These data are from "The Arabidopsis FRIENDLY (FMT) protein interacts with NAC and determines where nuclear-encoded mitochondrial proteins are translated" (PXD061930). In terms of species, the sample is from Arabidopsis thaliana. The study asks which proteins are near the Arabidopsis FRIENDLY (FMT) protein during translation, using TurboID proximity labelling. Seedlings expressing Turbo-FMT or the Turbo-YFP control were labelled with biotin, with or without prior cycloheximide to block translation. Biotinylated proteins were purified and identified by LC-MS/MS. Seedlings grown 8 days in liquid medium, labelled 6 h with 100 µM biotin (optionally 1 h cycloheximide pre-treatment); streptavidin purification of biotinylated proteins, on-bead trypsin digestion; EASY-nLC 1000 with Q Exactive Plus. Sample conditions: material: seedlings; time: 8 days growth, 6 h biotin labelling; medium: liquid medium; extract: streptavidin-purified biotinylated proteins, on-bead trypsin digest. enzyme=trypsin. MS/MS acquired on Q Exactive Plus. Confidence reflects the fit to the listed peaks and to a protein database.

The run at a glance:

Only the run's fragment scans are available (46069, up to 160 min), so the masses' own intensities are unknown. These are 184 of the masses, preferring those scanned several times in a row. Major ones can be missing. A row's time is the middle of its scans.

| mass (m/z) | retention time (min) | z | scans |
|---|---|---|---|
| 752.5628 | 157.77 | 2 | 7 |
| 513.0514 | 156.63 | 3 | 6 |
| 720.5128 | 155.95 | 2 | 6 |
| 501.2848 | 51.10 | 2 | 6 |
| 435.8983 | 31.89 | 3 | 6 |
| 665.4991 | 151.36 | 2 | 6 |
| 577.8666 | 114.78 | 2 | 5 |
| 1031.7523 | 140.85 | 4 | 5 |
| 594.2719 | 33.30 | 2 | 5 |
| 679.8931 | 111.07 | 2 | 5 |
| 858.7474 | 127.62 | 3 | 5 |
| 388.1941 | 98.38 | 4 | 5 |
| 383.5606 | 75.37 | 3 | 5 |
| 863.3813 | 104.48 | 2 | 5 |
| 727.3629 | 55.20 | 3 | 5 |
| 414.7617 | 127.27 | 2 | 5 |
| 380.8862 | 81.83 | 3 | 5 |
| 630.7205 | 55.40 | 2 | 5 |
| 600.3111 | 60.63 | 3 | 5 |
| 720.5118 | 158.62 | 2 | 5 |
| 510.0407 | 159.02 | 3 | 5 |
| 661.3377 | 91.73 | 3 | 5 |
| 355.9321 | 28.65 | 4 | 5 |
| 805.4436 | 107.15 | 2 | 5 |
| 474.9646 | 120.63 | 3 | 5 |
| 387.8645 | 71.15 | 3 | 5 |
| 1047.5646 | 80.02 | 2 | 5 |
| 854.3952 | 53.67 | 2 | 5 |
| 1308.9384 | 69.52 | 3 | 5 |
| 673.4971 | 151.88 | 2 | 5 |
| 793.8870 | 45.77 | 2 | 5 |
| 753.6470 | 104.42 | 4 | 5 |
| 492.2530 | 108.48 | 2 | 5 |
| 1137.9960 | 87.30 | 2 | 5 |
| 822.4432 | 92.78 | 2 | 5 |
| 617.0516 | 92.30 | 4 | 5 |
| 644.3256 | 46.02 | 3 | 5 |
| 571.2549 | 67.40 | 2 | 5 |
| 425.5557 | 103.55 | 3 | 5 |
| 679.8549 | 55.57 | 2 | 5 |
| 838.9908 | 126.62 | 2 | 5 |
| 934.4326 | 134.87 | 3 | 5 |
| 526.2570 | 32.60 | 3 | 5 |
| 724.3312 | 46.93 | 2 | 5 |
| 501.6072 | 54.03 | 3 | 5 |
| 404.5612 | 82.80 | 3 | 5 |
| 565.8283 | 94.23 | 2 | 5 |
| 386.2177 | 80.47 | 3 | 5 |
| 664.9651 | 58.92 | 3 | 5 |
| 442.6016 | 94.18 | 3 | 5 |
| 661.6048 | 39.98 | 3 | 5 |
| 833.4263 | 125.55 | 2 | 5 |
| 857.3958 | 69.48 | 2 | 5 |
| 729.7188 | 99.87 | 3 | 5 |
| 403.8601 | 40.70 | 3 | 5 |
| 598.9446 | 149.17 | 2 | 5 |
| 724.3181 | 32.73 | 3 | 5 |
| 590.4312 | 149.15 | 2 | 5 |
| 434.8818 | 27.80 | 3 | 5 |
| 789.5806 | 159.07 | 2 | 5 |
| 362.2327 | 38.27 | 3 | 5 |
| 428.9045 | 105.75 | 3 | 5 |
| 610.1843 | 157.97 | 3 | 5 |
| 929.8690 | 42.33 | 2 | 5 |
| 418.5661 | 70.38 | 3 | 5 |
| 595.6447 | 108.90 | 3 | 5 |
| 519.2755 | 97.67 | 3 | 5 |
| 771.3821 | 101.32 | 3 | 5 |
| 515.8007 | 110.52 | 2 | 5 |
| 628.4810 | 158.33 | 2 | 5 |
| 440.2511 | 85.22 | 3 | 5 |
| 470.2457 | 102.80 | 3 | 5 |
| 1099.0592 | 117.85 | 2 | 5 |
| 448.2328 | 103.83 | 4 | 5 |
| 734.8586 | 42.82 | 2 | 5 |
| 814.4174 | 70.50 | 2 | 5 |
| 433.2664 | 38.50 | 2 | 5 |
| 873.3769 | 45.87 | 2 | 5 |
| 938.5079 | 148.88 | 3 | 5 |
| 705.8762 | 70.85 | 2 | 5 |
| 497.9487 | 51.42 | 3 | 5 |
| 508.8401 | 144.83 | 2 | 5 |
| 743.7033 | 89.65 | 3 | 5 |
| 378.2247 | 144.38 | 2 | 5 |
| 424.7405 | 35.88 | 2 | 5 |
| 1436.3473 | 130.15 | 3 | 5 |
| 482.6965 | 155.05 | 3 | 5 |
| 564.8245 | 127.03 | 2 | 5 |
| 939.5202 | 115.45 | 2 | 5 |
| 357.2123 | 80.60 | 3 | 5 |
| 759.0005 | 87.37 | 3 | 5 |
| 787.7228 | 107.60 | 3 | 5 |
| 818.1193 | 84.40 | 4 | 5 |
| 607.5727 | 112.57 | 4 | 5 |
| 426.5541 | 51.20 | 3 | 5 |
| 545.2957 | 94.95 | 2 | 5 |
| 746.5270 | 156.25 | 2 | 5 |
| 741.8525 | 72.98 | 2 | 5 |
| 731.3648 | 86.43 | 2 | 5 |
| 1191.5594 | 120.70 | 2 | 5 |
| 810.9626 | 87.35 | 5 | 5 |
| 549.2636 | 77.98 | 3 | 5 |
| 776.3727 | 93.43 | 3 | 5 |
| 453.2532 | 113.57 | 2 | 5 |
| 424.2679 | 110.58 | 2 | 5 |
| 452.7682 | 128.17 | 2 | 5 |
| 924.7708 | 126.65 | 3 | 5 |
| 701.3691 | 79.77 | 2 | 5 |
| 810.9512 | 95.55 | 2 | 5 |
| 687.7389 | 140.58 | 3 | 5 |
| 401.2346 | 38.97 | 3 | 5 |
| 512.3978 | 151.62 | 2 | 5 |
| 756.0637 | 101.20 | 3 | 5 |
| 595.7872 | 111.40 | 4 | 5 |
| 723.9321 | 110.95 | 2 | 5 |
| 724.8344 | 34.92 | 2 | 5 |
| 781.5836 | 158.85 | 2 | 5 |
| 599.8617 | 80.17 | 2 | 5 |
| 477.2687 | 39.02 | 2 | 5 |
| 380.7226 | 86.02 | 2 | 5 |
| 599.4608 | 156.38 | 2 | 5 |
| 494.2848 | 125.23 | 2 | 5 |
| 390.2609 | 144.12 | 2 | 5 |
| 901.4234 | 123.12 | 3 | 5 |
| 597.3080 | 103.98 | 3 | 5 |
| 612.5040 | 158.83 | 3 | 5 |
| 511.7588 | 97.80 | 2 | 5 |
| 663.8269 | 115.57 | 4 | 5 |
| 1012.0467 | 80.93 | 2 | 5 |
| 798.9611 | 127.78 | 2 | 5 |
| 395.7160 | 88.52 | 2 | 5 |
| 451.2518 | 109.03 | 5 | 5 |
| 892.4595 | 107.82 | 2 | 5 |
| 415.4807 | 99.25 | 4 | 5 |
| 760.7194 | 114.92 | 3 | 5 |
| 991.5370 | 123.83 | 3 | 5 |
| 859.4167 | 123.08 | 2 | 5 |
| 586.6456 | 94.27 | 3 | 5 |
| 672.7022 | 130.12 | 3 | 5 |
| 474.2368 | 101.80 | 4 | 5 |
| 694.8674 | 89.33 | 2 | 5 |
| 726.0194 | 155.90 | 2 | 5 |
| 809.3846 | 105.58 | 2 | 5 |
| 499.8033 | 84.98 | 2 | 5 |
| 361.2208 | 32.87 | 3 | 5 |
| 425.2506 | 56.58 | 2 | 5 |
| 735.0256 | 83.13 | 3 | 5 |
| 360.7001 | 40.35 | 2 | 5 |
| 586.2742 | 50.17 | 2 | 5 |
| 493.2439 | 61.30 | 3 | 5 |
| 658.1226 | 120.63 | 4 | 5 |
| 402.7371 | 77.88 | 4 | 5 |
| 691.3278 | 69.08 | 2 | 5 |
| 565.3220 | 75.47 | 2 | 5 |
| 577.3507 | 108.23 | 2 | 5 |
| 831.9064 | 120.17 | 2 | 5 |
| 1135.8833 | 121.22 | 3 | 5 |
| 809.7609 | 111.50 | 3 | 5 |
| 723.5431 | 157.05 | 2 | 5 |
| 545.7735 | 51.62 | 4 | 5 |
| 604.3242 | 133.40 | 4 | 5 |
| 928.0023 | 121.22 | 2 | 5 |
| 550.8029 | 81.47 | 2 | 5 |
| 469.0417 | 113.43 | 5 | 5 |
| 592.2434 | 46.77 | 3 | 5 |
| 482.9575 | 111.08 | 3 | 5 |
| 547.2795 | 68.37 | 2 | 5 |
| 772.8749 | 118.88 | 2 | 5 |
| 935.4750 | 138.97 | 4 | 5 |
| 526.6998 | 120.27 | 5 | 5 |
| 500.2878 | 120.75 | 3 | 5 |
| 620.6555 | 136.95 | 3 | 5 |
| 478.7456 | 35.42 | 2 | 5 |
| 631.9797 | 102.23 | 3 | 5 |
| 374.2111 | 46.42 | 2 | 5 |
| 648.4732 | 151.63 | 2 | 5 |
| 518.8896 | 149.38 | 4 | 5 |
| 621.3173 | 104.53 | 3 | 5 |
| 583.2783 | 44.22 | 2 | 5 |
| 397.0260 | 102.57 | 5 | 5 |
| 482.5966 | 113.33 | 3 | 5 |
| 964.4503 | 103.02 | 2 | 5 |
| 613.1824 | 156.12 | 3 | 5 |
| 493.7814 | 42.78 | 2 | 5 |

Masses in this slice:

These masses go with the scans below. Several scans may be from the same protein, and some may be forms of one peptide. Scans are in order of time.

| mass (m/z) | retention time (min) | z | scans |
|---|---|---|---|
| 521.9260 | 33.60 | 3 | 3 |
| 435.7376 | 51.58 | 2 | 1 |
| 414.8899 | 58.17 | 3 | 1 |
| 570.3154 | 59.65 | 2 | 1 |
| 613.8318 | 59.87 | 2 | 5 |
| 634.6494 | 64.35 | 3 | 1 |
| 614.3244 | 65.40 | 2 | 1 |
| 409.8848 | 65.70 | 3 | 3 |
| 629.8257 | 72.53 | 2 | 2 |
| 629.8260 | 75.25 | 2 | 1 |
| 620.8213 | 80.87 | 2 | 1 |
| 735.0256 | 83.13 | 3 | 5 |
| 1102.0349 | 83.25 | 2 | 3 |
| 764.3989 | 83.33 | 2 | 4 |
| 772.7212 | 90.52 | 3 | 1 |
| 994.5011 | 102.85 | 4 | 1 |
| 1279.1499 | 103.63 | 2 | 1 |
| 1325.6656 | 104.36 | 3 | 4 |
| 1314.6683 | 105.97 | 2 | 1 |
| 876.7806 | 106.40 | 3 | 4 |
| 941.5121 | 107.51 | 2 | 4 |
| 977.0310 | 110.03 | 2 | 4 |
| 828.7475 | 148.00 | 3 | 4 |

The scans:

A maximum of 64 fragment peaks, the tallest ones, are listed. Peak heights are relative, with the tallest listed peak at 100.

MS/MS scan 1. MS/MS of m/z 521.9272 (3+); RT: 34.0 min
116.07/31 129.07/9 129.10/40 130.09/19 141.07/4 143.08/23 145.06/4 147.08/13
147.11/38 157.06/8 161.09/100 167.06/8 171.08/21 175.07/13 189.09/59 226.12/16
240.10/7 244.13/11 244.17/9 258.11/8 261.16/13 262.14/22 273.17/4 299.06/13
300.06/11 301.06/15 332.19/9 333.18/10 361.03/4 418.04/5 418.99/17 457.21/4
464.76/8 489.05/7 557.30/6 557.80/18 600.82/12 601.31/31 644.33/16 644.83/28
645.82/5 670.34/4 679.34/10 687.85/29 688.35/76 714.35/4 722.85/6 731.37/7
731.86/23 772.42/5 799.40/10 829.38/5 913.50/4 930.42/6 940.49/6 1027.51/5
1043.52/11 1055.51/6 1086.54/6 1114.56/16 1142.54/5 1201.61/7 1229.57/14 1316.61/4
Peak identities: 129.10 -> y1-H2O | 130.09 -> y1-NH3 | 147.08 -> int SS-CO | 147.11 -> y1 | 157.06 -> int SS-H2O | 161.09 -> a2 | 171.08 -> b2-H2O | 175.07 -> int SS | 189.09 -> b2 | 226.12 -> int PQ | 244.13 -> y2-H2O | 258.11 -> b3-H2O | 262.14 -> y2 | 333.18 -> y3 | 464.76 -> y8++ | 557.80 -> y10++ | 601.31 -> y11++ | 644.83 -> y12++ | 679.34 -> y13-H2O++ | 688.35 -> y13++ | 722.85 -> y14-H2O++ | 731.86 -> y14++ | 772.42 -> y7 | 1201.61 -> y11
Candidate: TSSSSADRPQTLAN(deam)K
Certainty: strong
Not ruled out: TSSSSADRPQ(deam)TLANK, very weak
These differ only in where the modification sits.

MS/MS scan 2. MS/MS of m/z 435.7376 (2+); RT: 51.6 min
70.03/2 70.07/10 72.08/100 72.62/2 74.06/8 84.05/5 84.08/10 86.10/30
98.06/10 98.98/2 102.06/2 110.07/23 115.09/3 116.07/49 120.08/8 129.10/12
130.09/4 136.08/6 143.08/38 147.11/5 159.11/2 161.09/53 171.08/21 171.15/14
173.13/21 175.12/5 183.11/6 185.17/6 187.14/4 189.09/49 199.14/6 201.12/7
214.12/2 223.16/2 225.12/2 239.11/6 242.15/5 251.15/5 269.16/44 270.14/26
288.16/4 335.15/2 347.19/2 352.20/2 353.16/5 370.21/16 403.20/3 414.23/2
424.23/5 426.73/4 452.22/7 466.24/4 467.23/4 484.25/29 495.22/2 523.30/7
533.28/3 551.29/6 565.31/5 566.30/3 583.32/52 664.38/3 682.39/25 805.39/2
Peak identities: 72.08 -> imm(V) | 74.06 -> imm(T) | 86.10 -> imm(L/I) | 110.07 -> imm(H) | 161.09 -> a2 | 171.08 -> b2-H2O | 171.15 -> int VV-CO | 173.13 -> int TV-CO | 183.11 -> int TV-H2O | 189.09 -> b2 | 199.14 -> int VV | 201.12 -> int TV | 214.12 -> int VN | 239.11 -> int TH | 251.15 -> y2-H2O | 269.16 -> y2 | 270.14 -> b3-H2O | 288.16 -> b3 | 335.15 -> int NTH-H2O | 352.20 -> y3-H2O | 353.16 -> int NTH | 370.21 -> y3 | 414.23 -> int TVVN | 426.73 -> precursor-H2O++ | 452.22 -> int VNTH | 466.24 -> y4-H2O | 467.23 -> y4-NH3 | 484.25 -> y4 | 565.31 -> y5-H2O | 566.30 -> y5-NH3 | 583.32 -> y5 | 664.38 -> y6-H2O | 682.39 -> y6
Candidate: STVVNTHL
Certainty: very strong

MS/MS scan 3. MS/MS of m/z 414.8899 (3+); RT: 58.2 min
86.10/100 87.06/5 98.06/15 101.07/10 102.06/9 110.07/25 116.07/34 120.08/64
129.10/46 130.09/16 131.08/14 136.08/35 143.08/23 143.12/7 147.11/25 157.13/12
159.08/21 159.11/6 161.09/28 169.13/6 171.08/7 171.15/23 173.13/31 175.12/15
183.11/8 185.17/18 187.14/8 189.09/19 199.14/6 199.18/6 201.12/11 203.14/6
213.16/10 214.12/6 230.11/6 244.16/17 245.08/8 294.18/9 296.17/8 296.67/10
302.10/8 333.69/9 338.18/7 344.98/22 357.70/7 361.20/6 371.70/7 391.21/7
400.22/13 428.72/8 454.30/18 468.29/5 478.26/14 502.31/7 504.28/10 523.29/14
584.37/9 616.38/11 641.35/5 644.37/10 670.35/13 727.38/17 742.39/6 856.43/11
Compared with scan 2, the neutral mass is about 372.19 Da heavier. Shared peaks include scan 2's b2. Shifted by that mass: scan 2's y2 to 641.35 (y5 here), y3 to 742.39 (y6 here), y4 to 856.43 (y7 here).
Peak identities: 86.10 -> imm(L/I) | 87.06 -> imm(N) | 110.07 -> imm(H) | 129.10 -> y1-H2O | 130.09 -> y1-NH3 | 147.11 -> y1 | 161.09 -> a2 | 171.08 -> b2-H2O | 189.09 -> b2 | 244.16 -> y2 | 371.70 -> y6++ | 391.21 -> y3 | 428.72 -> y7++ | 478.26 -> y8++ | 504.28 -> y4 | 641.35 -> y5 | 742.39 -> y6 | 856.43 -> y7
Candidate: STVVNTHLM(ox)PK
Certainty: very strong

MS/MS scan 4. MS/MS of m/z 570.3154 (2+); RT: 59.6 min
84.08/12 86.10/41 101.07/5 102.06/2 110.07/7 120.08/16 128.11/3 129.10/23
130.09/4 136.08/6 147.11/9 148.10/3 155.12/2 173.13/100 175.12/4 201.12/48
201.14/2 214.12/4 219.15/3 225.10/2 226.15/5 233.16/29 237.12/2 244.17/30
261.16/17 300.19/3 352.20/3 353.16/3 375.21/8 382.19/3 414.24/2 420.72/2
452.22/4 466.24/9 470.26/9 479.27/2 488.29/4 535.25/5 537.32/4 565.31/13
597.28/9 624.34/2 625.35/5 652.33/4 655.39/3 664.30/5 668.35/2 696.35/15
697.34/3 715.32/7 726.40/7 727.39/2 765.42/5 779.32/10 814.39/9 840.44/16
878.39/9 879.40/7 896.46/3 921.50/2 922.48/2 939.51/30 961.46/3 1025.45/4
Peak identities: 84.08 -> imm(K-NH3) | 86.10 -> imm(L/I) | 110.07 -> imm(H) | 129.10 -> y1-H2O | 130.09 -> y1-NH3 | 147.11 -> y1 | 173.13 -> a2 | 201.12 -> b2 | 214.12 -> int VN | 226.15 -> y2-H2O | 244.17 -> y2 | 300.19 -> b3 | 352.20 -> int THL | 353.16 -> int NTH | 375.21 -> y3 | 382.19 -> int HLM | 414.24 -> b4 | 420.72 -> y7++ | 452.22 -> int VNTH | 466.24 -> int NTHL | 470.26 -> y8++ | 488.29 -> y4 | 625.35 -> y5 | 652.33 -> b6 | 726.40 -> y6 | 765.42 -> b7 | 840.44 -> y7 | 896.46 -> b8 | 921.50 -> y8-H2O | 922.48 -> y8-NH3 | 939.51 -> y8
Candidate: TVVNTHLMPK
Certainty: very strong

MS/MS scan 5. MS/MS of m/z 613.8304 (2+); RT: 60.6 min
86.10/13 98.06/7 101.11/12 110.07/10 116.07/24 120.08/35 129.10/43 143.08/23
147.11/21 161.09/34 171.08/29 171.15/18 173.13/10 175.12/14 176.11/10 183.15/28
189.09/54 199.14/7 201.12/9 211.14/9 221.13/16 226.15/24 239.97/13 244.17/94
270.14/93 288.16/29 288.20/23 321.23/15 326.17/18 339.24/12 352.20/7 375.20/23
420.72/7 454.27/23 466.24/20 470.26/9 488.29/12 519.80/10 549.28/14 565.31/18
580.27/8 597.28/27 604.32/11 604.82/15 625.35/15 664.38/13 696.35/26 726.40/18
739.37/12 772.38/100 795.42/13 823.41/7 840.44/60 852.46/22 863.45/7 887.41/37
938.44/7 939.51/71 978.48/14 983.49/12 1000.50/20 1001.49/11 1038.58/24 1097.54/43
Compared with scan 3, this peptide measures about 16.00 Da lighter. The peaks in common include that scan's b2, y1 and y2. Shifted by that mass: that scan's y3 to 375.20, y4 to 488.29, y5 to 625.35, y6 to 726.40, y7 to 840.44.
Peak identities: 86.10 -> imm(L/I) | 101.11 -> imm(K) | 110.07 -> imm(H) | 129.10 -> y1-H2O | 147.11 -> y1 | 161.09 -> a2 | 171.08 -> b2-H2O | 171.15 -> int VV-CO | 173.13 -> int TV-CO | 189.09 -> b2 | 199.14 -> int VV | 201.12 -> int TV | 244.17 -> y2 | 270.14 -> b3-H2O | 288.16 -> b3 | 352.20 -> int THL | 375.20 -> y3 | 420.72 -> y7++ | 466.24 -> int NTHL | 470.26 -> y8++ | 488.29 -> y4 | 519.80 -> y9++ | 625.35 -> y5 | 726.40 -> y6 | 739.37 -> b7 | 823.41 -> y7-NH3 | 840.44 -> y7 | 852.46 -> b8 | 939.51 -> y8 | 983.49 -> b9 | 1038.58 -> y9
Candidate: STVVNTHLMPK
Certainty: very strong
Looks chimeric with: KPIDPEEELR [z=2] - 175.12 -> y1 | 226.15 -> b2 | 288.20 -> y2 | 339.24 -> b3 | 454.27 -> b4 | 772.38 -> y6 | 887.41 -> y7 | 938.44 -> b8 | 1000.50 -> y8 | 1097.54 -> y9

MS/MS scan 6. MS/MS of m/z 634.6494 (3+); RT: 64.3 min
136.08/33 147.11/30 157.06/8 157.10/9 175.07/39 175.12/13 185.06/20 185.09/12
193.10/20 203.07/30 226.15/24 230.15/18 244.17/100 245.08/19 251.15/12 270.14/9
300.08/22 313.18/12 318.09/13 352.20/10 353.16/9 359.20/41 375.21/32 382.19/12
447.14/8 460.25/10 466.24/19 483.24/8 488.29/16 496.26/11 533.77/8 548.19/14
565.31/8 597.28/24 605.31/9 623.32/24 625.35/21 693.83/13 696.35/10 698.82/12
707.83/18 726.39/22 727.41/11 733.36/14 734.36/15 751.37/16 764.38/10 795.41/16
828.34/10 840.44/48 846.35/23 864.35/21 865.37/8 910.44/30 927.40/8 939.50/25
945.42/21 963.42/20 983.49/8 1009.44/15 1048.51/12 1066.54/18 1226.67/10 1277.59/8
Relative to scan 5, this peptide measures about 675.28 Da heavier. The peaks in common include that scan's y1, y2, y3, y4, y5, y6, y7 and y8. Shifted by that mass: that scan's b2 to 864.35 (b8 here), b3 to 963.42 (b9 here).
Peak identities: 147.11 -> y1 | 175.07 -> a2 | 185.06 -> b2-H2O | 203.07 -> b2 | 226.15 -> y2-H2O | 230.15 -> int TK | 244.17 -> y2 | 245.08 -> int DE | 251.15 -> int HL | 300.08 -> b3-H2O | 313.18 -> y5++ | 318.09 -> b3 | 352.20 -> int THL | 353.16 -> int NTH | 375.21 -> y3 | 382.19 -> int HLM | 447.14 -> b4 | 466.24 -> int NTHL | 483.24 -> int THLM | 488.29 -> y4 | 548.19 -> b5 | 605.31 -> y11-NH3++ | 625.35 -> y5 | 698.82 -> b13-H2O++ | 707.83 -> b13++ | 726.39 -> y6 | 764.38 -> b14++ | 840.44 -> y7 | 846.35 -> b8-H2O | 864.35 -> b8 | 939.50 -> y8 | 945.42 -> b9-H2O | 963.42 -> b9 | 1226.67 -> y11 | 1277.59 -> b12
Candidate: DSDETKSTVVNTHLMPK
Certainty: very strong

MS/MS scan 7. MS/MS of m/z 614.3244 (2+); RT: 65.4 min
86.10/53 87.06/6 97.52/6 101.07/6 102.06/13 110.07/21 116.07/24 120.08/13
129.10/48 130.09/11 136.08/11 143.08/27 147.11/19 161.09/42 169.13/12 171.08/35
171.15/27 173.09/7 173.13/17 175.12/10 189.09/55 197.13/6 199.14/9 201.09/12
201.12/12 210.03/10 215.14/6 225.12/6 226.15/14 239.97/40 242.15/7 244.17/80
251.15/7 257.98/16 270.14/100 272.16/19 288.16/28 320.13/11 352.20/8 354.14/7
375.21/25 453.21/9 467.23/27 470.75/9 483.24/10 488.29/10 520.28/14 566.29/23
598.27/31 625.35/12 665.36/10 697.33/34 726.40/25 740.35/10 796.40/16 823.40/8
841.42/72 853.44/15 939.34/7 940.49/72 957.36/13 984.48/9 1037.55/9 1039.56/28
Against scan 5, this peptide measures about 0.99 Da heavier. Shared peaks include scan 5's b2, b3, y1, y2, y3, y4, y5 and y6. Moved by the same mass: scan 5's b7 to 740.35, b8 to 853.44, b9 to 984.48, y7 to 841.42, y8 to 940.49.
Peak identities: 86.10 -> imm(L/I) | 110.07 -> imm(H) | 129.10 -> y1-H2O | 130.09 -> y1-NH3 | 147.11 -> y1 | 161.09 -> a2 | 171.08 -> b2-H2O | 171.15 -> int VV-CO | 173.13 -> int TV-CO | 189.09 -> b2 | 199.14 -> int VV | 201.12 -> int TV | 226.15 -> y2-H2O | 244.17 -> y2 | 251.15 -> int HL | 270.14 -> b3-H2O | 288.16 -> b3 | 352.20 -> int THL | 354.14 -> int N(deam)TH | 375.21 -> y3 | 453.21 -> int VN(deam)TH | 467.23 -> int N(deam)THL | 470.75 -> y8++ | 483.24 -> int THLM | 488.29 -> y4 | 520.28 -> y9++ | 625.35 -> y5 | 726.40 -> y6 | 740.35 -> b7 | 841.42 -> y7 | 853.44 -> b8 | 940.49 -> y8 | 984.48 -> b9 | 1039.56 -> y9
Candidate: STVVN(deam)THLMPK
Certainty: very strong

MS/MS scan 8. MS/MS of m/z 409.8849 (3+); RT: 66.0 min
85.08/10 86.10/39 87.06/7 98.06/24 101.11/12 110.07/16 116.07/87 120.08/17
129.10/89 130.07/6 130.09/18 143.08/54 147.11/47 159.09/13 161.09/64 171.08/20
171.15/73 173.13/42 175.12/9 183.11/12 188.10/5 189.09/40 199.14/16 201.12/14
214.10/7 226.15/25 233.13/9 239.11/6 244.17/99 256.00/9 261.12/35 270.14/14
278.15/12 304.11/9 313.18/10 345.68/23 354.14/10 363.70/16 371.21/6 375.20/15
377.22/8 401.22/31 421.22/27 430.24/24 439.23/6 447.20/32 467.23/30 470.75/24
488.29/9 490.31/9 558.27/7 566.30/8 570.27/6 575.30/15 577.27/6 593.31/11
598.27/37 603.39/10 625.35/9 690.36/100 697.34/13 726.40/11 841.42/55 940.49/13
The same neutral mass as scan 7, at another charge. Shared peaks include that scan's y2, y3, y4, y5, y6, y7, y8 and y8++.
Peak identities: 86.10 -> imm(L/I) | 101.11 -> imm(K) | 110.07 -> imm(H) | 129.10 -> y1-H2O | 130.09 -> y1-NH3 | 147.11 -> y1 | 161.09 -> a2 | 171.08 -> b2-H2O | 188.10 -> y3++ | 189.09 -> b2 | 226.15 -> y2-H2O | 244.17 -> y2 | 270.14 -> b3-H2O | 313.18 -> y5++ | 354.14 -> int N(deam)TH | 363.70 -> y6++ | 375.20 -> y3 | 421.22 -> y7++ | 467.23 -> int N(deam)THL | 470.75 -> y8++ | 488.29 -> y4 | 625.35 -> y5 | 726.40 -> y6 | 841.42 -> y7 | 940.49 -> y8
Candidate: STVVN(deam)THLMPK
Certainty: very strong

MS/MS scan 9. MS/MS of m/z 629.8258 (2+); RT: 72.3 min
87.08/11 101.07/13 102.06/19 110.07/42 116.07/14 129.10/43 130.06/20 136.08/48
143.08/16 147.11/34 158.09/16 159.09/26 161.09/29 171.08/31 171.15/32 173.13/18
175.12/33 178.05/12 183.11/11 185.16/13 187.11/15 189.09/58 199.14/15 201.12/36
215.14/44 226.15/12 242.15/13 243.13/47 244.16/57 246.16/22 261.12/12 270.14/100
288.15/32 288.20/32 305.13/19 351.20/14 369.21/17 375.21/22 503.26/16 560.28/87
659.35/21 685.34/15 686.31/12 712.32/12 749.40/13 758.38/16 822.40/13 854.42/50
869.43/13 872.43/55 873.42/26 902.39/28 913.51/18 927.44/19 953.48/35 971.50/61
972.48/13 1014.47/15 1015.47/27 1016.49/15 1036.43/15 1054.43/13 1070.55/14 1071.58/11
Against scan 5, the neutral mass is about 31.99 Da heavier. The peaks in common include that scan's b2, b3, y1 and y2. Moved by the same mass: that scan's b9 to 1015.47, y6 to 758.38, y7 to 872.43, y8 to 971.50, y9 to 1070.55.
Peak identities: 110.07 -> imm(H) | 129.10 -> y1-H2O | 147.11 -> y1 | 161.09 -> a2 | 171.08 -> b2-H2O | 171.15 -> int VV-CO | 173.13 -> int TV-CO | 183.11 -> int TV-H2O | 189.09 -> b2 | 199.14 -> int VV | 201.12 -> int TV | 226.15 -> y2-H2O | 244.16 -> y2 | 270.14 -> b3-H2O | 288.15 -> b3 | 369.21 -> b4-H2O | 503.26 -> y4-NH3 | 758.38 -> y6 | 854.42 -> y7-H2O | 872.43 -> y7 | 953.48 -> y8-H2O | 971.50 -> y8 | 1015.47 -> b9 | 1070.55 -> y9
Candidate: STVVNTHLM(diox)PK
Certainty: weak

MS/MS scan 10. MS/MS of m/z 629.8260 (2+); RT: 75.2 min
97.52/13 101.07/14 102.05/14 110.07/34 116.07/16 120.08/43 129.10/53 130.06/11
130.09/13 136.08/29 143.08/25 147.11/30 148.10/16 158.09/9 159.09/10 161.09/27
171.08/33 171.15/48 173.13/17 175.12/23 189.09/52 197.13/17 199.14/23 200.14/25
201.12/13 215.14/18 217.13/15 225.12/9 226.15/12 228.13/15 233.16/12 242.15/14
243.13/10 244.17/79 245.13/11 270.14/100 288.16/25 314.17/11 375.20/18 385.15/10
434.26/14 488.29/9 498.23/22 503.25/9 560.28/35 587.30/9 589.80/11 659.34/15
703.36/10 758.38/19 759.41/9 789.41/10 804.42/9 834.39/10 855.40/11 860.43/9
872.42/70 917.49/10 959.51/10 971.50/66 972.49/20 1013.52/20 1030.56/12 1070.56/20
Peak identities: no ion series assigned
Candidate: no peptide assigned

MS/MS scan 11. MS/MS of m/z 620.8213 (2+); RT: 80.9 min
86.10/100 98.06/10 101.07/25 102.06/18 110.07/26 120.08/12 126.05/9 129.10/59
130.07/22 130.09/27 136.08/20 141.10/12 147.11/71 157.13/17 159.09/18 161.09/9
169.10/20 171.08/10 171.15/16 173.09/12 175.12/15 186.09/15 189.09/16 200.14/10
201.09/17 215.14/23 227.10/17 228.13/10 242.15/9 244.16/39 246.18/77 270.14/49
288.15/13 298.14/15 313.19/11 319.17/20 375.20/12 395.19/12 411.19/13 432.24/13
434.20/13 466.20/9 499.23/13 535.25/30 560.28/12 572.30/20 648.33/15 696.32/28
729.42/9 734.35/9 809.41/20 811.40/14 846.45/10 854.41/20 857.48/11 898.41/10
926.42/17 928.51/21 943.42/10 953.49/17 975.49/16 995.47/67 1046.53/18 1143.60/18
Peak identities: 86.10 -> imm(L/I) | 102.06 -> imm(E) | 129.10 -> y1-H2O | 130.09 -> y1-NH3 | 147.11 -> y1 | 246.18 -> y2 | 298.14 -> int PAE | 395.19 -> b4 | 432.24 -> y4 | 572.30 -> y11++ | 696.32 -> b7 | 809.41 -> b8 | 846.45 -> y8 | 975.49 -> y9 | 995.47 -> b10 | 1046.53 -> y10 | 1143.60 -> y11
Candidate: PPAETEAIADVK
Certainty: strong

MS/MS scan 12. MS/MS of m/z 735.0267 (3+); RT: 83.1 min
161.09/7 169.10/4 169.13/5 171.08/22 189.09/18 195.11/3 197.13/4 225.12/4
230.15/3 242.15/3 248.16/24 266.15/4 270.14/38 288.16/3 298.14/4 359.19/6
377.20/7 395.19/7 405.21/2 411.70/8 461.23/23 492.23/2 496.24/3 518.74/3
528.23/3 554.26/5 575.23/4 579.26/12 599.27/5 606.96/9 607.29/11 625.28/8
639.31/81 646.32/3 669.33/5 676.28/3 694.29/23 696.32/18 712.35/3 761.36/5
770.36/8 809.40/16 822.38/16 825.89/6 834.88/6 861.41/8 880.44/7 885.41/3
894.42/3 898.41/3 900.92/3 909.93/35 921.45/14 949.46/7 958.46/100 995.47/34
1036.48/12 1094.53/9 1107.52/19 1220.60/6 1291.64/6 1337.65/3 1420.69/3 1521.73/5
Peak identities: 161.09 -> a2 | 169.10 -> int PA | 169.13 -> int VP-CO | 171.08 -> b2-H2O | 189.09 -> b2 | 195.11 -> int PP | 197.13 -> int VP | 230.15 -> y2-H2O | 248.16 -> y2 | 266.15 -> int PPA | 270.14 -> b3-H2O | 288.16 -> b3 | 298.14 -> int PAE | 359.19 -> y3-H2O | 377.20 -> y3 | 395.19 -> int PPAE | 411.70 -> y7++ | 461.23 -> y8++ | 492.23 -> y4 | 496.24 -> int PPAET | 518.74 -> y9++ | 528.23 -> int PAETE | 554.26 -> y10++ | 579.26 -> y5 | 599.27 -> int PAETEA | 625.28 -> int PPAETE | 639.31 -> y18+++ | 646.32 -> y12++ | 676.28 -> y6-H2O | 694.29 -> y6 | 761.36 -> y14++ | 822.38 -> y7 | 825.89 -> y15++ | 861.41 -> y16++ | 894.42 -> b9-H2O | 900.92 -> y17-H2O++ | 909.93 -> y17++ | 921.45 -> y8 | 949.46 -> y18-H2O++ | 958.46 -> y18++ | 1036.48 -> y9 | 1107.52 -> y10 | 1220.60 -> y11 | 1291.64 -> y12 | 1420.69 -> y13 | 1521.73 -> y14
Candidate: STVPPAETEAIADVKDSDETK
Certainty: very strong

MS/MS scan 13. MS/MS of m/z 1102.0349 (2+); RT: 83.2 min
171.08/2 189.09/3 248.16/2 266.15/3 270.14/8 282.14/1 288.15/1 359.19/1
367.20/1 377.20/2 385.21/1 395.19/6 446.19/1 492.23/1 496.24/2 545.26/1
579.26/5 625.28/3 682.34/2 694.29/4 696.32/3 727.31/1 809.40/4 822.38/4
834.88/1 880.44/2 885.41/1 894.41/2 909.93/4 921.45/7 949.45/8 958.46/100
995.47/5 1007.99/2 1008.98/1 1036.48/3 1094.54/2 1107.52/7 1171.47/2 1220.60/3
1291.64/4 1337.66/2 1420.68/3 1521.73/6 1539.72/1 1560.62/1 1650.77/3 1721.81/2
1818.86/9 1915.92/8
The same neutral mass as scan 12, at another charge and at about the same time. Shared peaks include that scan's y9, y10, y11, y12, y13, y14, y17++ and y18++.
Peak identities: 171.08 -> b2-H2O | 189.09 -> b2 | 248.16 -> y2 | 266.15 -> int PPA | 270.14 -> b3-H2O | 288.15 -> b3 | 359.19 -> y3-H2O | 367.20 -> b4-H2O | 377.20 -> y3 | 385.21 -> b4 | 395.19 -> int PPAE | 446.19 -> int KDSD | 492.23 -> y4 | 496.24 -> int PPAET | 545.26 -> y10-H2O++ | 579.26 -> y5 | 625.28 -> int PPAETE | 682.34 -> b7 | 694.29 -> y6 | 822.38 -> y7 | 894.41 -> b9-H2O | 909.93 -> y17++ | 921.45 -> y8 | 949.45 -> y18-H2O++ | 958.46 -> y18++ | 1007.99 -> y19++ | 1036.48 -> y9 | 1107.52 -> y10 | 1220.60 -> y11 | 1291.64 -> y12 | 1420.68 -> y13 | 1521.73 -> y14 | 1650.77 -> y15 | 1721.81 -> y16 | 1818.86 -> y17 | 1915.92 -> y18
Candidate: STVPPAETEAIADVKDSDETK
Certainty: very strong

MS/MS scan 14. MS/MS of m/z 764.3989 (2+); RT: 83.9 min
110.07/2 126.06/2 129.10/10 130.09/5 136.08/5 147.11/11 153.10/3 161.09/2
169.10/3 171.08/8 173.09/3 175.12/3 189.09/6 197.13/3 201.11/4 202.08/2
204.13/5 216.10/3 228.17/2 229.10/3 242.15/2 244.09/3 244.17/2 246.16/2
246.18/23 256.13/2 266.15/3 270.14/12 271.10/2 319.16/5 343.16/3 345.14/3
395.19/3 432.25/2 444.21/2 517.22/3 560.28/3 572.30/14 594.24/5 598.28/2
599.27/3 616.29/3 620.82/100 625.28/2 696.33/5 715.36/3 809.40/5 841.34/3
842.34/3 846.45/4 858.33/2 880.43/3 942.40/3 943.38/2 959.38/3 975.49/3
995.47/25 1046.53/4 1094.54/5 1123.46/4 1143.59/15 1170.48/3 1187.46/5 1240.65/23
Compared with scan 11, this peptide measures about 287.16 Da heavier. Recurring here: scan 11's y1, y2, y4, y8, y9, y10, y11 and y11++.
Peak identities: 129.10 -> y1-H2O | 130.09 -> y1-NH3 | 147.11 -> y1 | 161.09 -> a2 | 169.10 -> int PA | 171.08 -> b2-H2O | 189.09 -> b2 | 197.13 -> int VP | 228.17 -> y2-H2O | 246.18 -> y2 | 266.15 -> int PPA | 270.14 -> b3-H2O | 395.19 -> int PPAE | 432.25 -> y4 | 572.30 -> y11++ | 599.27 -> int PAETEA | 620.82 -> y12++ | 625.28 -> int PPAETE | 846.45 -> y8 | 975.49 -> y9 | 1046.53 -> y10 | 1143.59 -> y11 | 1240.65 -> y12
Candidate: STVPPAETEAIADVK
Certainty: very strong

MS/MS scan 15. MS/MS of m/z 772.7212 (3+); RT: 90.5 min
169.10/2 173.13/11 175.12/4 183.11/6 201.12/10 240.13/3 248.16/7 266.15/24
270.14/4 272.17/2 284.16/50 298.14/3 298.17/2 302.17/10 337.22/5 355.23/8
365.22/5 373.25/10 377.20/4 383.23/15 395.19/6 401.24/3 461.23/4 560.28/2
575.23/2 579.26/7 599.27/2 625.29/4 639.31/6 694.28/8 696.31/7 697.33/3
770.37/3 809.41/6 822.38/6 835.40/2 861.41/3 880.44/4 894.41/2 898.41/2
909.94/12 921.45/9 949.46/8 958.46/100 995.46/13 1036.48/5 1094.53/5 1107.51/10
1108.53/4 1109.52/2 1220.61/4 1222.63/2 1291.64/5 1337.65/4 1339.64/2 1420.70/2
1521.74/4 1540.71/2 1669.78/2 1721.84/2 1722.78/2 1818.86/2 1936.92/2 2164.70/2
Compared with scan 12, this peptide measures about 113.08 Da heavier. Shared peaks include that scan's y9, y10, y11, y12, y14, y16++, y17++ and y18++. Moved by the same mass: scan 12's b2 to 302.17 (b3 here), b3 to 401.24 (b4 here).
Peak identities: 169.10 -> int PA | 173.13 -> a2 | 183.11 -> b2-H2O | 201.12 -> b2 | 248.16 -> y2 | 266.15 -> int PPA | 284.16 -> b3-H2O | 298.14 -> int PAE | 298.17 -> int TVP | 302.17 -> b3 | 365.22 -> int VPPA | 373.25 -> a4 | 377.20 -> y3 | 383.23 -> b4-H2O | 395.19 -> int PPAE | 401.24 -> b4 | 461.23 -> y8++ | 579.26 -> y5 | 599.27 -> int PAETEA | 625.29 -> int PPAETE | 822.38 -> y7 | 861.41 -> y16++ | 909.94 -> y17++ | 921.45 -> y8 | 949.46 -> y18-H2O++ | 958.46 -> y18++ | 1036.48 -> y9 | 1107.51 -> y10 | 1220.61 -> y11 | 1291.64 -> y12 | 1521.74 -> y14 | 1818.86 -> y17
Candidate: LSTVPPAETEAIADVKDSDETK
Certainty: very strong

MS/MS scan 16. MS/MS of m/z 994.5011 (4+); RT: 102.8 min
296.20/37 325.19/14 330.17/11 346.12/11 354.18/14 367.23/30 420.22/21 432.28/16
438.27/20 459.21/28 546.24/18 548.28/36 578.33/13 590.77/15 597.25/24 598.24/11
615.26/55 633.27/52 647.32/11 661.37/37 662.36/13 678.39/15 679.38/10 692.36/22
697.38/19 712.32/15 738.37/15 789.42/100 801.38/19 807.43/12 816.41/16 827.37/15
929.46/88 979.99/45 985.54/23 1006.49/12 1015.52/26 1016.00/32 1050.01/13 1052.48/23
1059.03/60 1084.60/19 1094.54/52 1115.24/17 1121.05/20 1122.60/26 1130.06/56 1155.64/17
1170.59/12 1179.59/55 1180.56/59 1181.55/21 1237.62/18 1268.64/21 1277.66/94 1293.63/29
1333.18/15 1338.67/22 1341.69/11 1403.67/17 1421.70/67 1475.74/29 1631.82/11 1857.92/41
Peak identities: 296.20 -> int PVV | 325.19 -> int QPV | 330.17 -> b3 | 346.12 -> int TDE | 354.18 -> int PQQ | 367.23 -> int PVVA | 420.22 -> int PPPQ | 432.28 -> y4 | 438.27 -> int IQPV | 459.21 -> b4 | 546.24 -> b5 | 548.28 -> int PPPQQ | 615.26 -> b6-H2O | 633.27 -> b6 | 661.37 -> int PPPQQI | 712.32 -> b7-H2O | 738.37 -> y15++ | 789.42 -> y8-NH3 | 816.41 -> y17++ | 827.37 -> b8 | 929.46 -> y19++ | 979.99 -> y20++ | 1006.49 -> y21-H2O++ | 1015.52 -> y21++ | 1050.01 -> y22-H2O++ | 1052.48 -> b10 | 1059.03 -> y22++ | 1094.54 -> y23++ | 1121.05 -> y24-H2O++ | 1122.60 -> y12 | 1130.06 -> y24++ | 1170.59 -> y25-H2O++ | 1179.59 -> y25++ | 1180.56 -> b11 | 1237.62 -> y13 | 1268.64 -> y27-H2O++ | 1277.66 -> y27++ | 1293.63 -> b12 | 1333.18 -> y28-NH3++ | 1338.67 -> y14 | 1341.69 -> y28++ | 1403.67 -> b13-H2O | 1421.70 -> b13 | 1475.74 -> y15 | 1631.82 -> y17 | 1857.92 -> y19
Candidate: LTDESSPPPQQIQPVVAASATPEGVHTN(deam)GSATSSSLAITK
Certainty: very strong

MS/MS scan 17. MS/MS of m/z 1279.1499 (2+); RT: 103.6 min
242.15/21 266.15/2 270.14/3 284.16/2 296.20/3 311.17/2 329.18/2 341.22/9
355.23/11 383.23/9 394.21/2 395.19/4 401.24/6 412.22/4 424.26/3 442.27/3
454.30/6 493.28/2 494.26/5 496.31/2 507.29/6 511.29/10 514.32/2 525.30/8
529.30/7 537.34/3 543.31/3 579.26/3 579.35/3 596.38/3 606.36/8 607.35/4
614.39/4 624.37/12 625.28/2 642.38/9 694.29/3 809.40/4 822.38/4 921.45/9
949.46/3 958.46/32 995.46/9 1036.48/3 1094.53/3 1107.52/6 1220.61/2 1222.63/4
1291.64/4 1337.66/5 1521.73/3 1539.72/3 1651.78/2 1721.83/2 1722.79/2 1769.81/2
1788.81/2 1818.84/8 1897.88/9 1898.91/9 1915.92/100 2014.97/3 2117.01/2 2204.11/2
Compared with scan 15, the neutral mass is about 241.14 Da heavier. Shared peaks include that scan's y8, y9, y10, y11, y12, y14, y17 and y18++. Moved by the same mass: scan 15's b2 to 442.27 (b4 here), b3 to 543.31 (b5 here), b4 to 642.38 (b6 here).
Peak identities: 242.15 -> b2 | 266.15 -> int PPA | 311.17 -> int QLS-H2O | 329.18 -> int QLS | 355.23 -> b3 | 395.19 -> int PPAE | 401.24 -> int LSTV | 424.26 -> b4-H2O | 442.27 -> b4 | 525.30 -> b5-H2O | 543.31 -> b5 | 579.26 -> y5 | 614.39 -> a6 | 624.37 -> b6-H2O | 625.28 -> int PPAETE | 642.38 -> b6 | 694.29 -> y6 | 822.38 -> y7 | 921.45 -> y8 | 949.46 -> y18-H2O++ | 958.46 -> y18++ | 1036.48 -> y9 | 1107.52 -> y10 | 1220.61 -> y11 | 1291.64 -> y12 | 1521.73 -> y14 | 1721.83 -> y16 | 1818.84 -> y17 | 1897.88 -> y18-H2O | 1898.91 -> y18-NH3 | 1915.92 -> y18 | 2014.97 -> y19
Candidate: IQLSTVPPAETEAIADVKDSDETK
Certainty: very strong

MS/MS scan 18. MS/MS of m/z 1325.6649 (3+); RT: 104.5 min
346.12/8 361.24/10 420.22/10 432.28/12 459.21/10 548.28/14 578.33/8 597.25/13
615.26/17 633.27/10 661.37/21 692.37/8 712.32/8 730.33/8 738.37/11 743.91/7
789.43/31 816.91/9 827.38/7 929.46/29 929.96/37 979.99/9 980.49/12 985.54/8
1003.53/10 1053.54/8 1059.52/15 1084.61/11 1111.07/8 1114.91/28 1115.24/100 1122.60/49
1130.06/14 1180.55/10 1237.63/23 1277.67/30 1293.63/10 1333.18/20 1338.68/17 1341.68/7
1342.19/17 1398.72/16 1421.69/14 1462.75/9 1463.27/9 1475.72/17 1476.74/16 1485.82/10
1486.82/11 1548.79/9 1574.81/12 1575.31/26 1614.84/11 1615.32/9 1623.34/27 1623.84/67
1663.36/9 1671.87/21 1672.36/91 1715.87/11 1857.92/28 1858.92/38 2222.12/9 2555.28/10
The same neutral mass as scan 16, at another charge, but 2 min later. The peaks in common include scan 16's y15, y15++, y19, y19++, y20++, y24++, y27++ and y28++.
Peak identities: 346.12 -> int TDE | 361.24 -> y3 | 420.22 -> int PPPQ | 432.28 -> y4 | 459.21 -> b4 | 548.28 -> int PPPQQ | 615.26 -> b6-H2O | 633.27 -> b6 | 661.37 -> int PPPQQI | 692.37 -> int PPQQIQ | 712.32 -> b7-H2O | 730.33 -> b7 | 738.37 -> y15++ | 789.43 -> y8-NH3 | 827.38 -> b8 | 929.46 -> y19++ | 929.96 -> y19++ iso1 | 979.99 -> y20++ | 980.49 -> y20++ iso1 | 1122.60 -> y12 | 1130.06 -> y24++ | 1180.55 -> b11 | 1237.63 -> y13 | 1277.67 -> y27++ | 1293.63 -> b12 | 1333.18 -> y28-NH3++ | 1338.68 -> y14 | 1341.68 -> y28++ | 1342.19 -> y28++ iso1 | 1421.69 -> b13 | 1475.72 -> y15 | 1574.81 -> y16 | 1614.84 -> y33-NH3++ | 1623.34 -> y33++ | 1623.84 -> y33++ iso1 | 1663.36 -> y34-NH3++ | 1671.87 -> y34++ | 1857.92 -> y19 | 1858.92 -> y19 iso1
Candidate: LTDESSPPPQQIQPVVAASATPEGVHTN(deam)GSATSSSLAITK
Certainty: strong

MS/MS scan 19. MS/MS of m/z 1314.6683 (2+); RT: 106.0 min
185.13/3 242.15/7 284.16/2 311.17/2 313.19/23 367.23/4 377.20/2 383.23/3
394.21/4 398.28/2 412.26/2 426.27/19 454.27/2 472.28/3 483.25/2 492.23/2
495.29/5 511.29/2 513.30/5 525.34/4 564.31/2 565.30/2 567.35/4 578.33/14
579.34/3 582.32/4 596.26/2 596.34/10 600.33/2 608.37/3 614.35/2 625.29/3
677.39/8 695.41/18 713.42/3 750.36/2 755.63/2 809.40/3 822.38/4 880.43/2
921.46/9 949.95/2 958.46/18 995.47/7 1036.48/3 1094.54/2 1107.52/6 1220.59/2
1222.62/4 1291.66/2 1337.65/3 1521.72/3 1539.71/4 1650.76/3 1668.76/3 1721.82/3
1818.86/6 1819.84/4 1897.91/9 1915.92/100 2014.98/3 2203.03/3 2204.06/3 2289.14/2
Compared with scan 17, the neutral mass is about 71.04 Da heavier. Shared peaks include that scan's y10, y12, y14, y16, y17, y18, y18++ and y19. Shifted by that mass: that scan's b2 to 313.19 (b3 here), b3 to 426.27 (b4 here), b4 to 513.30 (b5 here), b5 to 614.35 (b6 here), b6 to 713.42 (b7 here).
Peak identities: 185.13 -> b2 | 242.15 -> int IQ | 313.19 -> b3 | 377.20 -> y3 | 398.28 -> a4 | 426.27 -> b4 | 492.23 -> y4 | 495.29 -> b5-H2O | 513.30 -> b5 | 596.34 -> b6-H2O | 614.35 -> b6 | 695.41 -> b7-H2O | 713.42 -> b7 | 822.38 -> y7 | 921.46 -> y8 | 949.95 -> y18-NH3++ | 958.46 -> y18++ | 1036.48 -> y9 | 1107.52 -> y10 | 1220.59 -> y11 | 1222.62 -> y23++ | 1291.66 -> y12 | 1521.72 -> y14 | 1650.76 -> y15 | 1721.82 -> y16 | 1818.86 -> y17 | 1897.91 -> y18-H2O | 1915.92 -> y18 | 2014.98 -> y19 | 2203.03 -> y21
Candidate: AIQLSTVPPAETEAIADVKDSDETK
Certainty: very strong

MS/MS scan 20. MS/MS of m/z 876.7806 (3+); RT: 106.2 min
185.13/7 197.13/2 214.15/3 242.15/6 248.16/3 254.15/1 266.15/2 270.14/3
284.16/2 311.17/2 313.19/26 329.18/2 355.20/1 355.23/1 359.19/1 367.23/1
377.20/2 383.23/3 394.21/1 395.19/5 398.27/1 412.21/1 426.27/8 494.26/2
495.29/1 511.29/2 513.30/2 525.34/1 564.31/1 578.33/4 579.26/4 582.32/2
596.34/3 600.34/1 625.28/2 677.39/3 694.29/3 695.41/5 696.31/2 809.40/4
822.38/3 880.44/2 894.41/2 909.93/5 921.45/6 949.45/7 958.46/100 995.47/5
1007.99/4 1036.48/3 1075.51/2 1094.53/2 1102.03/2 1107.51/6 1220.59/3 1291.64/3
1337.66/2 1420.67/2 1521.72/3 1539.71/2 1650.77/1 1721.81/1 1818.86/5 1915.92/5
Same neutral mass as scan 19, in a different charge state and at about the same time. Shared peaks include scan 19's y11, y12, y14, y15, y16, y17, y18 and y18++.
Peak identities: 185.13 -> b2 | 197.13 -> int VP | 214.15 -> int IQ-CO | 242.15 -> int IQ | 248.16 -> y2 | 266.15 -> int PPA | 311.17 -> int QLS-H2O | 313.19 -> b3 | 329.18 -> int QLS | 355.23 -> int IQL | 359.19 -> y3-H2O | 377.20 -> y3 | 395.19 -> int PPAE | 398.27 -> a4 | 426.27 -> b4 | 495.29 -> b5-H2O | 513.30 -> b5 | 579.26 -> y5 | 596.34 -> b6-H2O | 625.28 -> int PPAETE | 694.29 -> y6 | 695.41 -> b7-H2O | 822.38 -> y7 | 909.93 -> y17++ | 921.45 -> y8 | 949.45 -> y18-H2O++ | 958.46 -> y18++ | 1007.99 -> y19++ | 1036.48 -> y9 | 1102.03 -> y21++ | 1107.51 -> y10 | 1220.59 -> y11 | 1291.64 -> y12 | 1420.67 -> y13 | 1521.72 -> y14 | 1650.77 -> y15 | 1721.81 -> y16 | 1818.86 -> y17 | 1915.92 -> y18
Candidate: AIQLSTVPPAETEAIADVKDSDETK
Certainty: very strong

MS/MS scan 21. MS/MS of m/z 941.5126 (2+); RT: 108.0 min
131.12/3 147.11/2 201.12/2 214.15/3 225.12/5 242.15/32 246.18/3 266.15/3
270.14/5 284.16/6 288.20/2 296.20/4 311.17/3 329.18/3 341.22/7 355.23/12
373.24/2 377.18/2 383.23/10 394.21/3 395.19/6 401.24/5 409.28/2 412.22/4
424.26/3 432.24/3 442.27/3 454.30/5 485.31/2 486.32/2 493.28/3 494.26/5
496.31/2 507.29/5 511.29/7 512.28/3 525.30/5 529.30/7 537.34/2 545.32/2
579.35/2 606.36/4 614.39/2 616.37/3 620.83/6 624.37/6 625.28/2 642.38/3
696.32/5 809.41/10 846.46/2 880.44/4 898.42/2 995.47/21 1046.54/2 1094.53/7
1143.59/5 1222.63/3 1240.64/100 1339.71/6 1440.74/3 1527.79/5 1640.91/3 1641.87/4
Relative to scan 14, this peptide measures about 354.23 Da heavier. Recurring here: scan 14's y1, y2, y4, y8, y10, y11, y12 and y12++.
Peak identities: 147.11 -> y1 | 201.12 -> int LS | 214.15 -> a2 | 225.12 -> b2-NH3 | 242.15 -> b2 | 246.18 -> y2 | 266.15 -> int PPA | 311.17 -> int QLS-H2O | 329.18 -> int QLS | 355.23 -> b3 | 395.19 -> int PPAE | 401.24 -> int LSTV | 424.26 -> b4-H2O | 432.24 -> y4 | 442.27 -> b4 | 525.30 -> b5-H2O | 545.32 -> y5 | 614.39 -> a6 | 616.37 -> y6 | 620.83 -> y12++ | 624.37 -> b6-H2O | 625.28 -> int PPAETE | 642.38 -> b6 | 846.46 -> y8 | 1046.54 -> y10 | 1143.59 -> y11 | 1222.63 -> y12-H2O | 1240.64 -> y12 | 1339.71 -> y13 | 1440.74 -> y14 | 1527.79 -> y15
Candidate: IQLSTVPPAETEAIADVK
Certainty: very strong

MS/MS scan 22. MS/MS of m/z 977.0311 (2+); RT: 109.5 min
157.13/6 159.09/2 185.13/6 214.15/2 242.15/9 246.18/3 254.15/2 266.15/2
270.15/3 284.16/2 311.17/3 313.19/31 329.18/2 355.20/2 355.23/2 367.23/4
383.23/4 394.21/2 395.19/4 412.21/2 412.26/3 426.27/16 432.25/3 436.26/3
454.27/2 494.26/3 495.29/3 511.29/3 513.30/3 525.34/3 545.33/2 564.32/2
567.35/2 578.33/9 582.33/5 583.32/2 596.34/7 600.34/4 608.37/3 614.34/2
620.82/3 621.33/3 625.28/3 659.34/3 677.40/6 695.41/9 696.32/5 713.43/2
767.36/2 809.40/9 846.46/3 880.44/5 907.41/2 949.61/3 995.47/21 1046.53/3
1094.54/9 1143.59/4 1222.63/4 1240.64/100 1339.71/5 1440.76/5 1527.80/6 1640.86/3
Against scan 21, the neutral mass is about 71.04 Da heavier. The peaks in common include that scan's y8, y10, y11, y12, y12++, y13, y14 and y15. Shifted by that mass: that scan's b2 to 313.19 (b3 here), b3 to 426.27 (b4 here), b4 to 513.30 (b5 here), b6 to 713.43 (b7 here).
Peak identities: 157.13 -> a2 | 185.13 -> b2 | 214.15 -> int IQ-CO | 242.15 -> int IQ | 246.18 -> y2 | 266.15 -> int PPA | 311.17 -> int QLS-H2O | 313.19 -> b3 | 329.18 -> int QLS | 355.23 -> int IQL | 395.19 -> int PPAE | 426.27 -> b4 | 432.25 -> y4 | 495.29 -> b5-H2O | 513.30 -> b5 | 545.33 -> y5 | 596.34 -> b6-H2O | 614.34 -> b6 | 620.82 -> y12++ | 621.33 -> y12++ iso1 | 625.28 -> int PPAETE | 695.41 -> b7-H2O | 713.43 -> b7 | 846.46 -> y8 | 1046.53 -> y10 | 1143.59 -> y11 | 1222.63 -> y12-H2O | 1240.64 -> y12 | 1339.71 -> y13 | 1440.76 -> y14 | 1527.80 -> y15 | 1640.86 -> y16
Candidate: AIQLSTVPPAETEAIADVK
Certainty: very strong

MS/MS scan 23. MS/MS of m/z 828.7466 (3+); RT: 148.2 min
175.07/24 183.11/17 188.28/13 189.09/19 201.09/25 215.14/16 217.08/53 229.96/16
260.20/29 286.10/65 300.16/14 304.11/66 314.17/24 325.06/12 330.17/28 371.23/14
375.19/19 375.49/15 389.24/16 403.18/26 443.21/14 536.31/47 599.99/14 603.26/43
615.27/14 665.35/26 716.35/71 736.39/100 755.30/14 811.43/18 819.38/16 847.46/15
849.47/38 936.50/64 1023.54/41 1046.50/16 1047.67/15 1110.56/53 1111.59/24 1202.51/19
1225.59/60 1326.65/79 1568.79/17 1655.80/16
Peak identities: 175.07 -> b2 | 189.09 -> int SE-CO | 201.09 -> int EA | 215.14 -> int IT | 217.08 -> int SE | 260.20 -> y2 | 286.10 -> b3-H2O | 300.16 -> int VEA | 304.11 -> b3 | 314.17 -> int EAL | 330.17 -> int ISE | 371.23 -> y3-H2O | 375.19 -> a4 | 389.24 -> y3 | 403.18 -> b4 | 536.31 -> y4 | 603.26 -> b6 | 665.35 -> y5 | 716.35 -> b7 | 736.39 -> y6 | 811.43 -> b8-H2O | 849.47 -> y7 | 936.50 -> y8 | 1023.54 -> y9 | 1110.56 -> y10 | 1225.59 -> y11 | 1326.65 -> y12 | 1655.80 -> y15
Candidate: SSEVEALISEITDSSSIAEFELK
Certainty: very strong

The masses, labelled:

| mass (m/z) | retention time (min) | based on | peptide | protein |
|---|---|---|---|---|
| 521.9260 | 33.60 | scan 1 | TSSSSADRPQTLAN(deam)K (site uncertain) | BLP1 |
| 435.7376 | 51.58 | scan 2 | STVVNTHL | BLP1 |
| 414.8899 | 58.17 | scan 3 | STVVNTHLM(ox)PK | BLP1 |
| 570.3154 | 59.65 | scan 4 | TVVNTHLMPK | BLP1 |
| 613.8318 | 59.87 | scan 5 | STVVNTHLMPK | BLP1 |
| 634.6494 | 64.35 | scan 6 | DSDETKSTVVNTHLMPK | BLP1 |
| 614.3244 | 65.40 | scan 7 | STVVN(deam)THLMPK | BLP1 |
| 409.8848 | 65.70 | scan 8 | STVVN(deam)THLMPK | BLP1 |
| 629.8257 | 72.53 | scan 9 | STVVNTHLM(diox)PK (uncertain) | BLP1, if the peptide is right |
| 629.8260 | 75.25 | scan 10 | not assigned | - |
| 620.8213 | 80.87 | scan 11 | PPAETEAIADVK | BLP1 |
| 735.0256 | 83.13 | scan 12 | STVPPAETEAIADVKDSDETK | BLP1 |
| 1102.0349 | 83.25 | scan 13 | STVPPAETEAIADVKDSDETK | BLP1 |
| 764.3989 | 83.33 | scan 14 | STVPPAETEAIADVK | BLP1 |
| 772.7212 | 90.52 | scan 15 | LSTVPPAETEAIADVKDSDETK | BLP1 |
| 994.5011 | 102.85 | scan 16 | LTDESSPPPQQIQPVVAASATPEGVHTN(deam)GSATSSSLAITK | BLP1 |
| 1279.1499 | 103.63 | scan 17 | IQLSTVPPAETEAIADVKDSDETK | BLP1 |
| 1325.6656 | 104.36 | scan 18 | LTDESSPPPQQIQPVVAASATPEGVHTN(deam)GSATSSSLAITK | BLP1 |
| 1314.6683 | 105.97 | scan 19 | AIQLSTVPPAETEAIADVKDSDETK | BLP1 |
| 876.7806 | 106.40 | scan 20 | AIQLSTVPPAETEAIADVKDSDETK | BLP1 |
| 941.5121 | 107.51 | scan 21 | IQLSTVPPAETEAIADVK | BLP1 |
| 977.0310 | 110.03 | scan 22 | AIQLSTVPPAETEAIADVK | BLP1 |
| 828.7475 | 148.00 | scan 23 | SSEVEALISEITDSSSIAEFELK | BLP1 |

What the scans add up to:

- Scans 1, 2, 3, 4, 5, 6, 7, 8, 11, 12, 13, 14, 15, 16, 17, 18, 19, 20, 21, 22 and 23: 15 peptides of Is a member of the PF|00364 Biotin-requiring enzymes family (BLP1, Q8VZ68). These scans cover residues 55-113 and 125-179 of its 274 residues. Scan 9 may belong here too.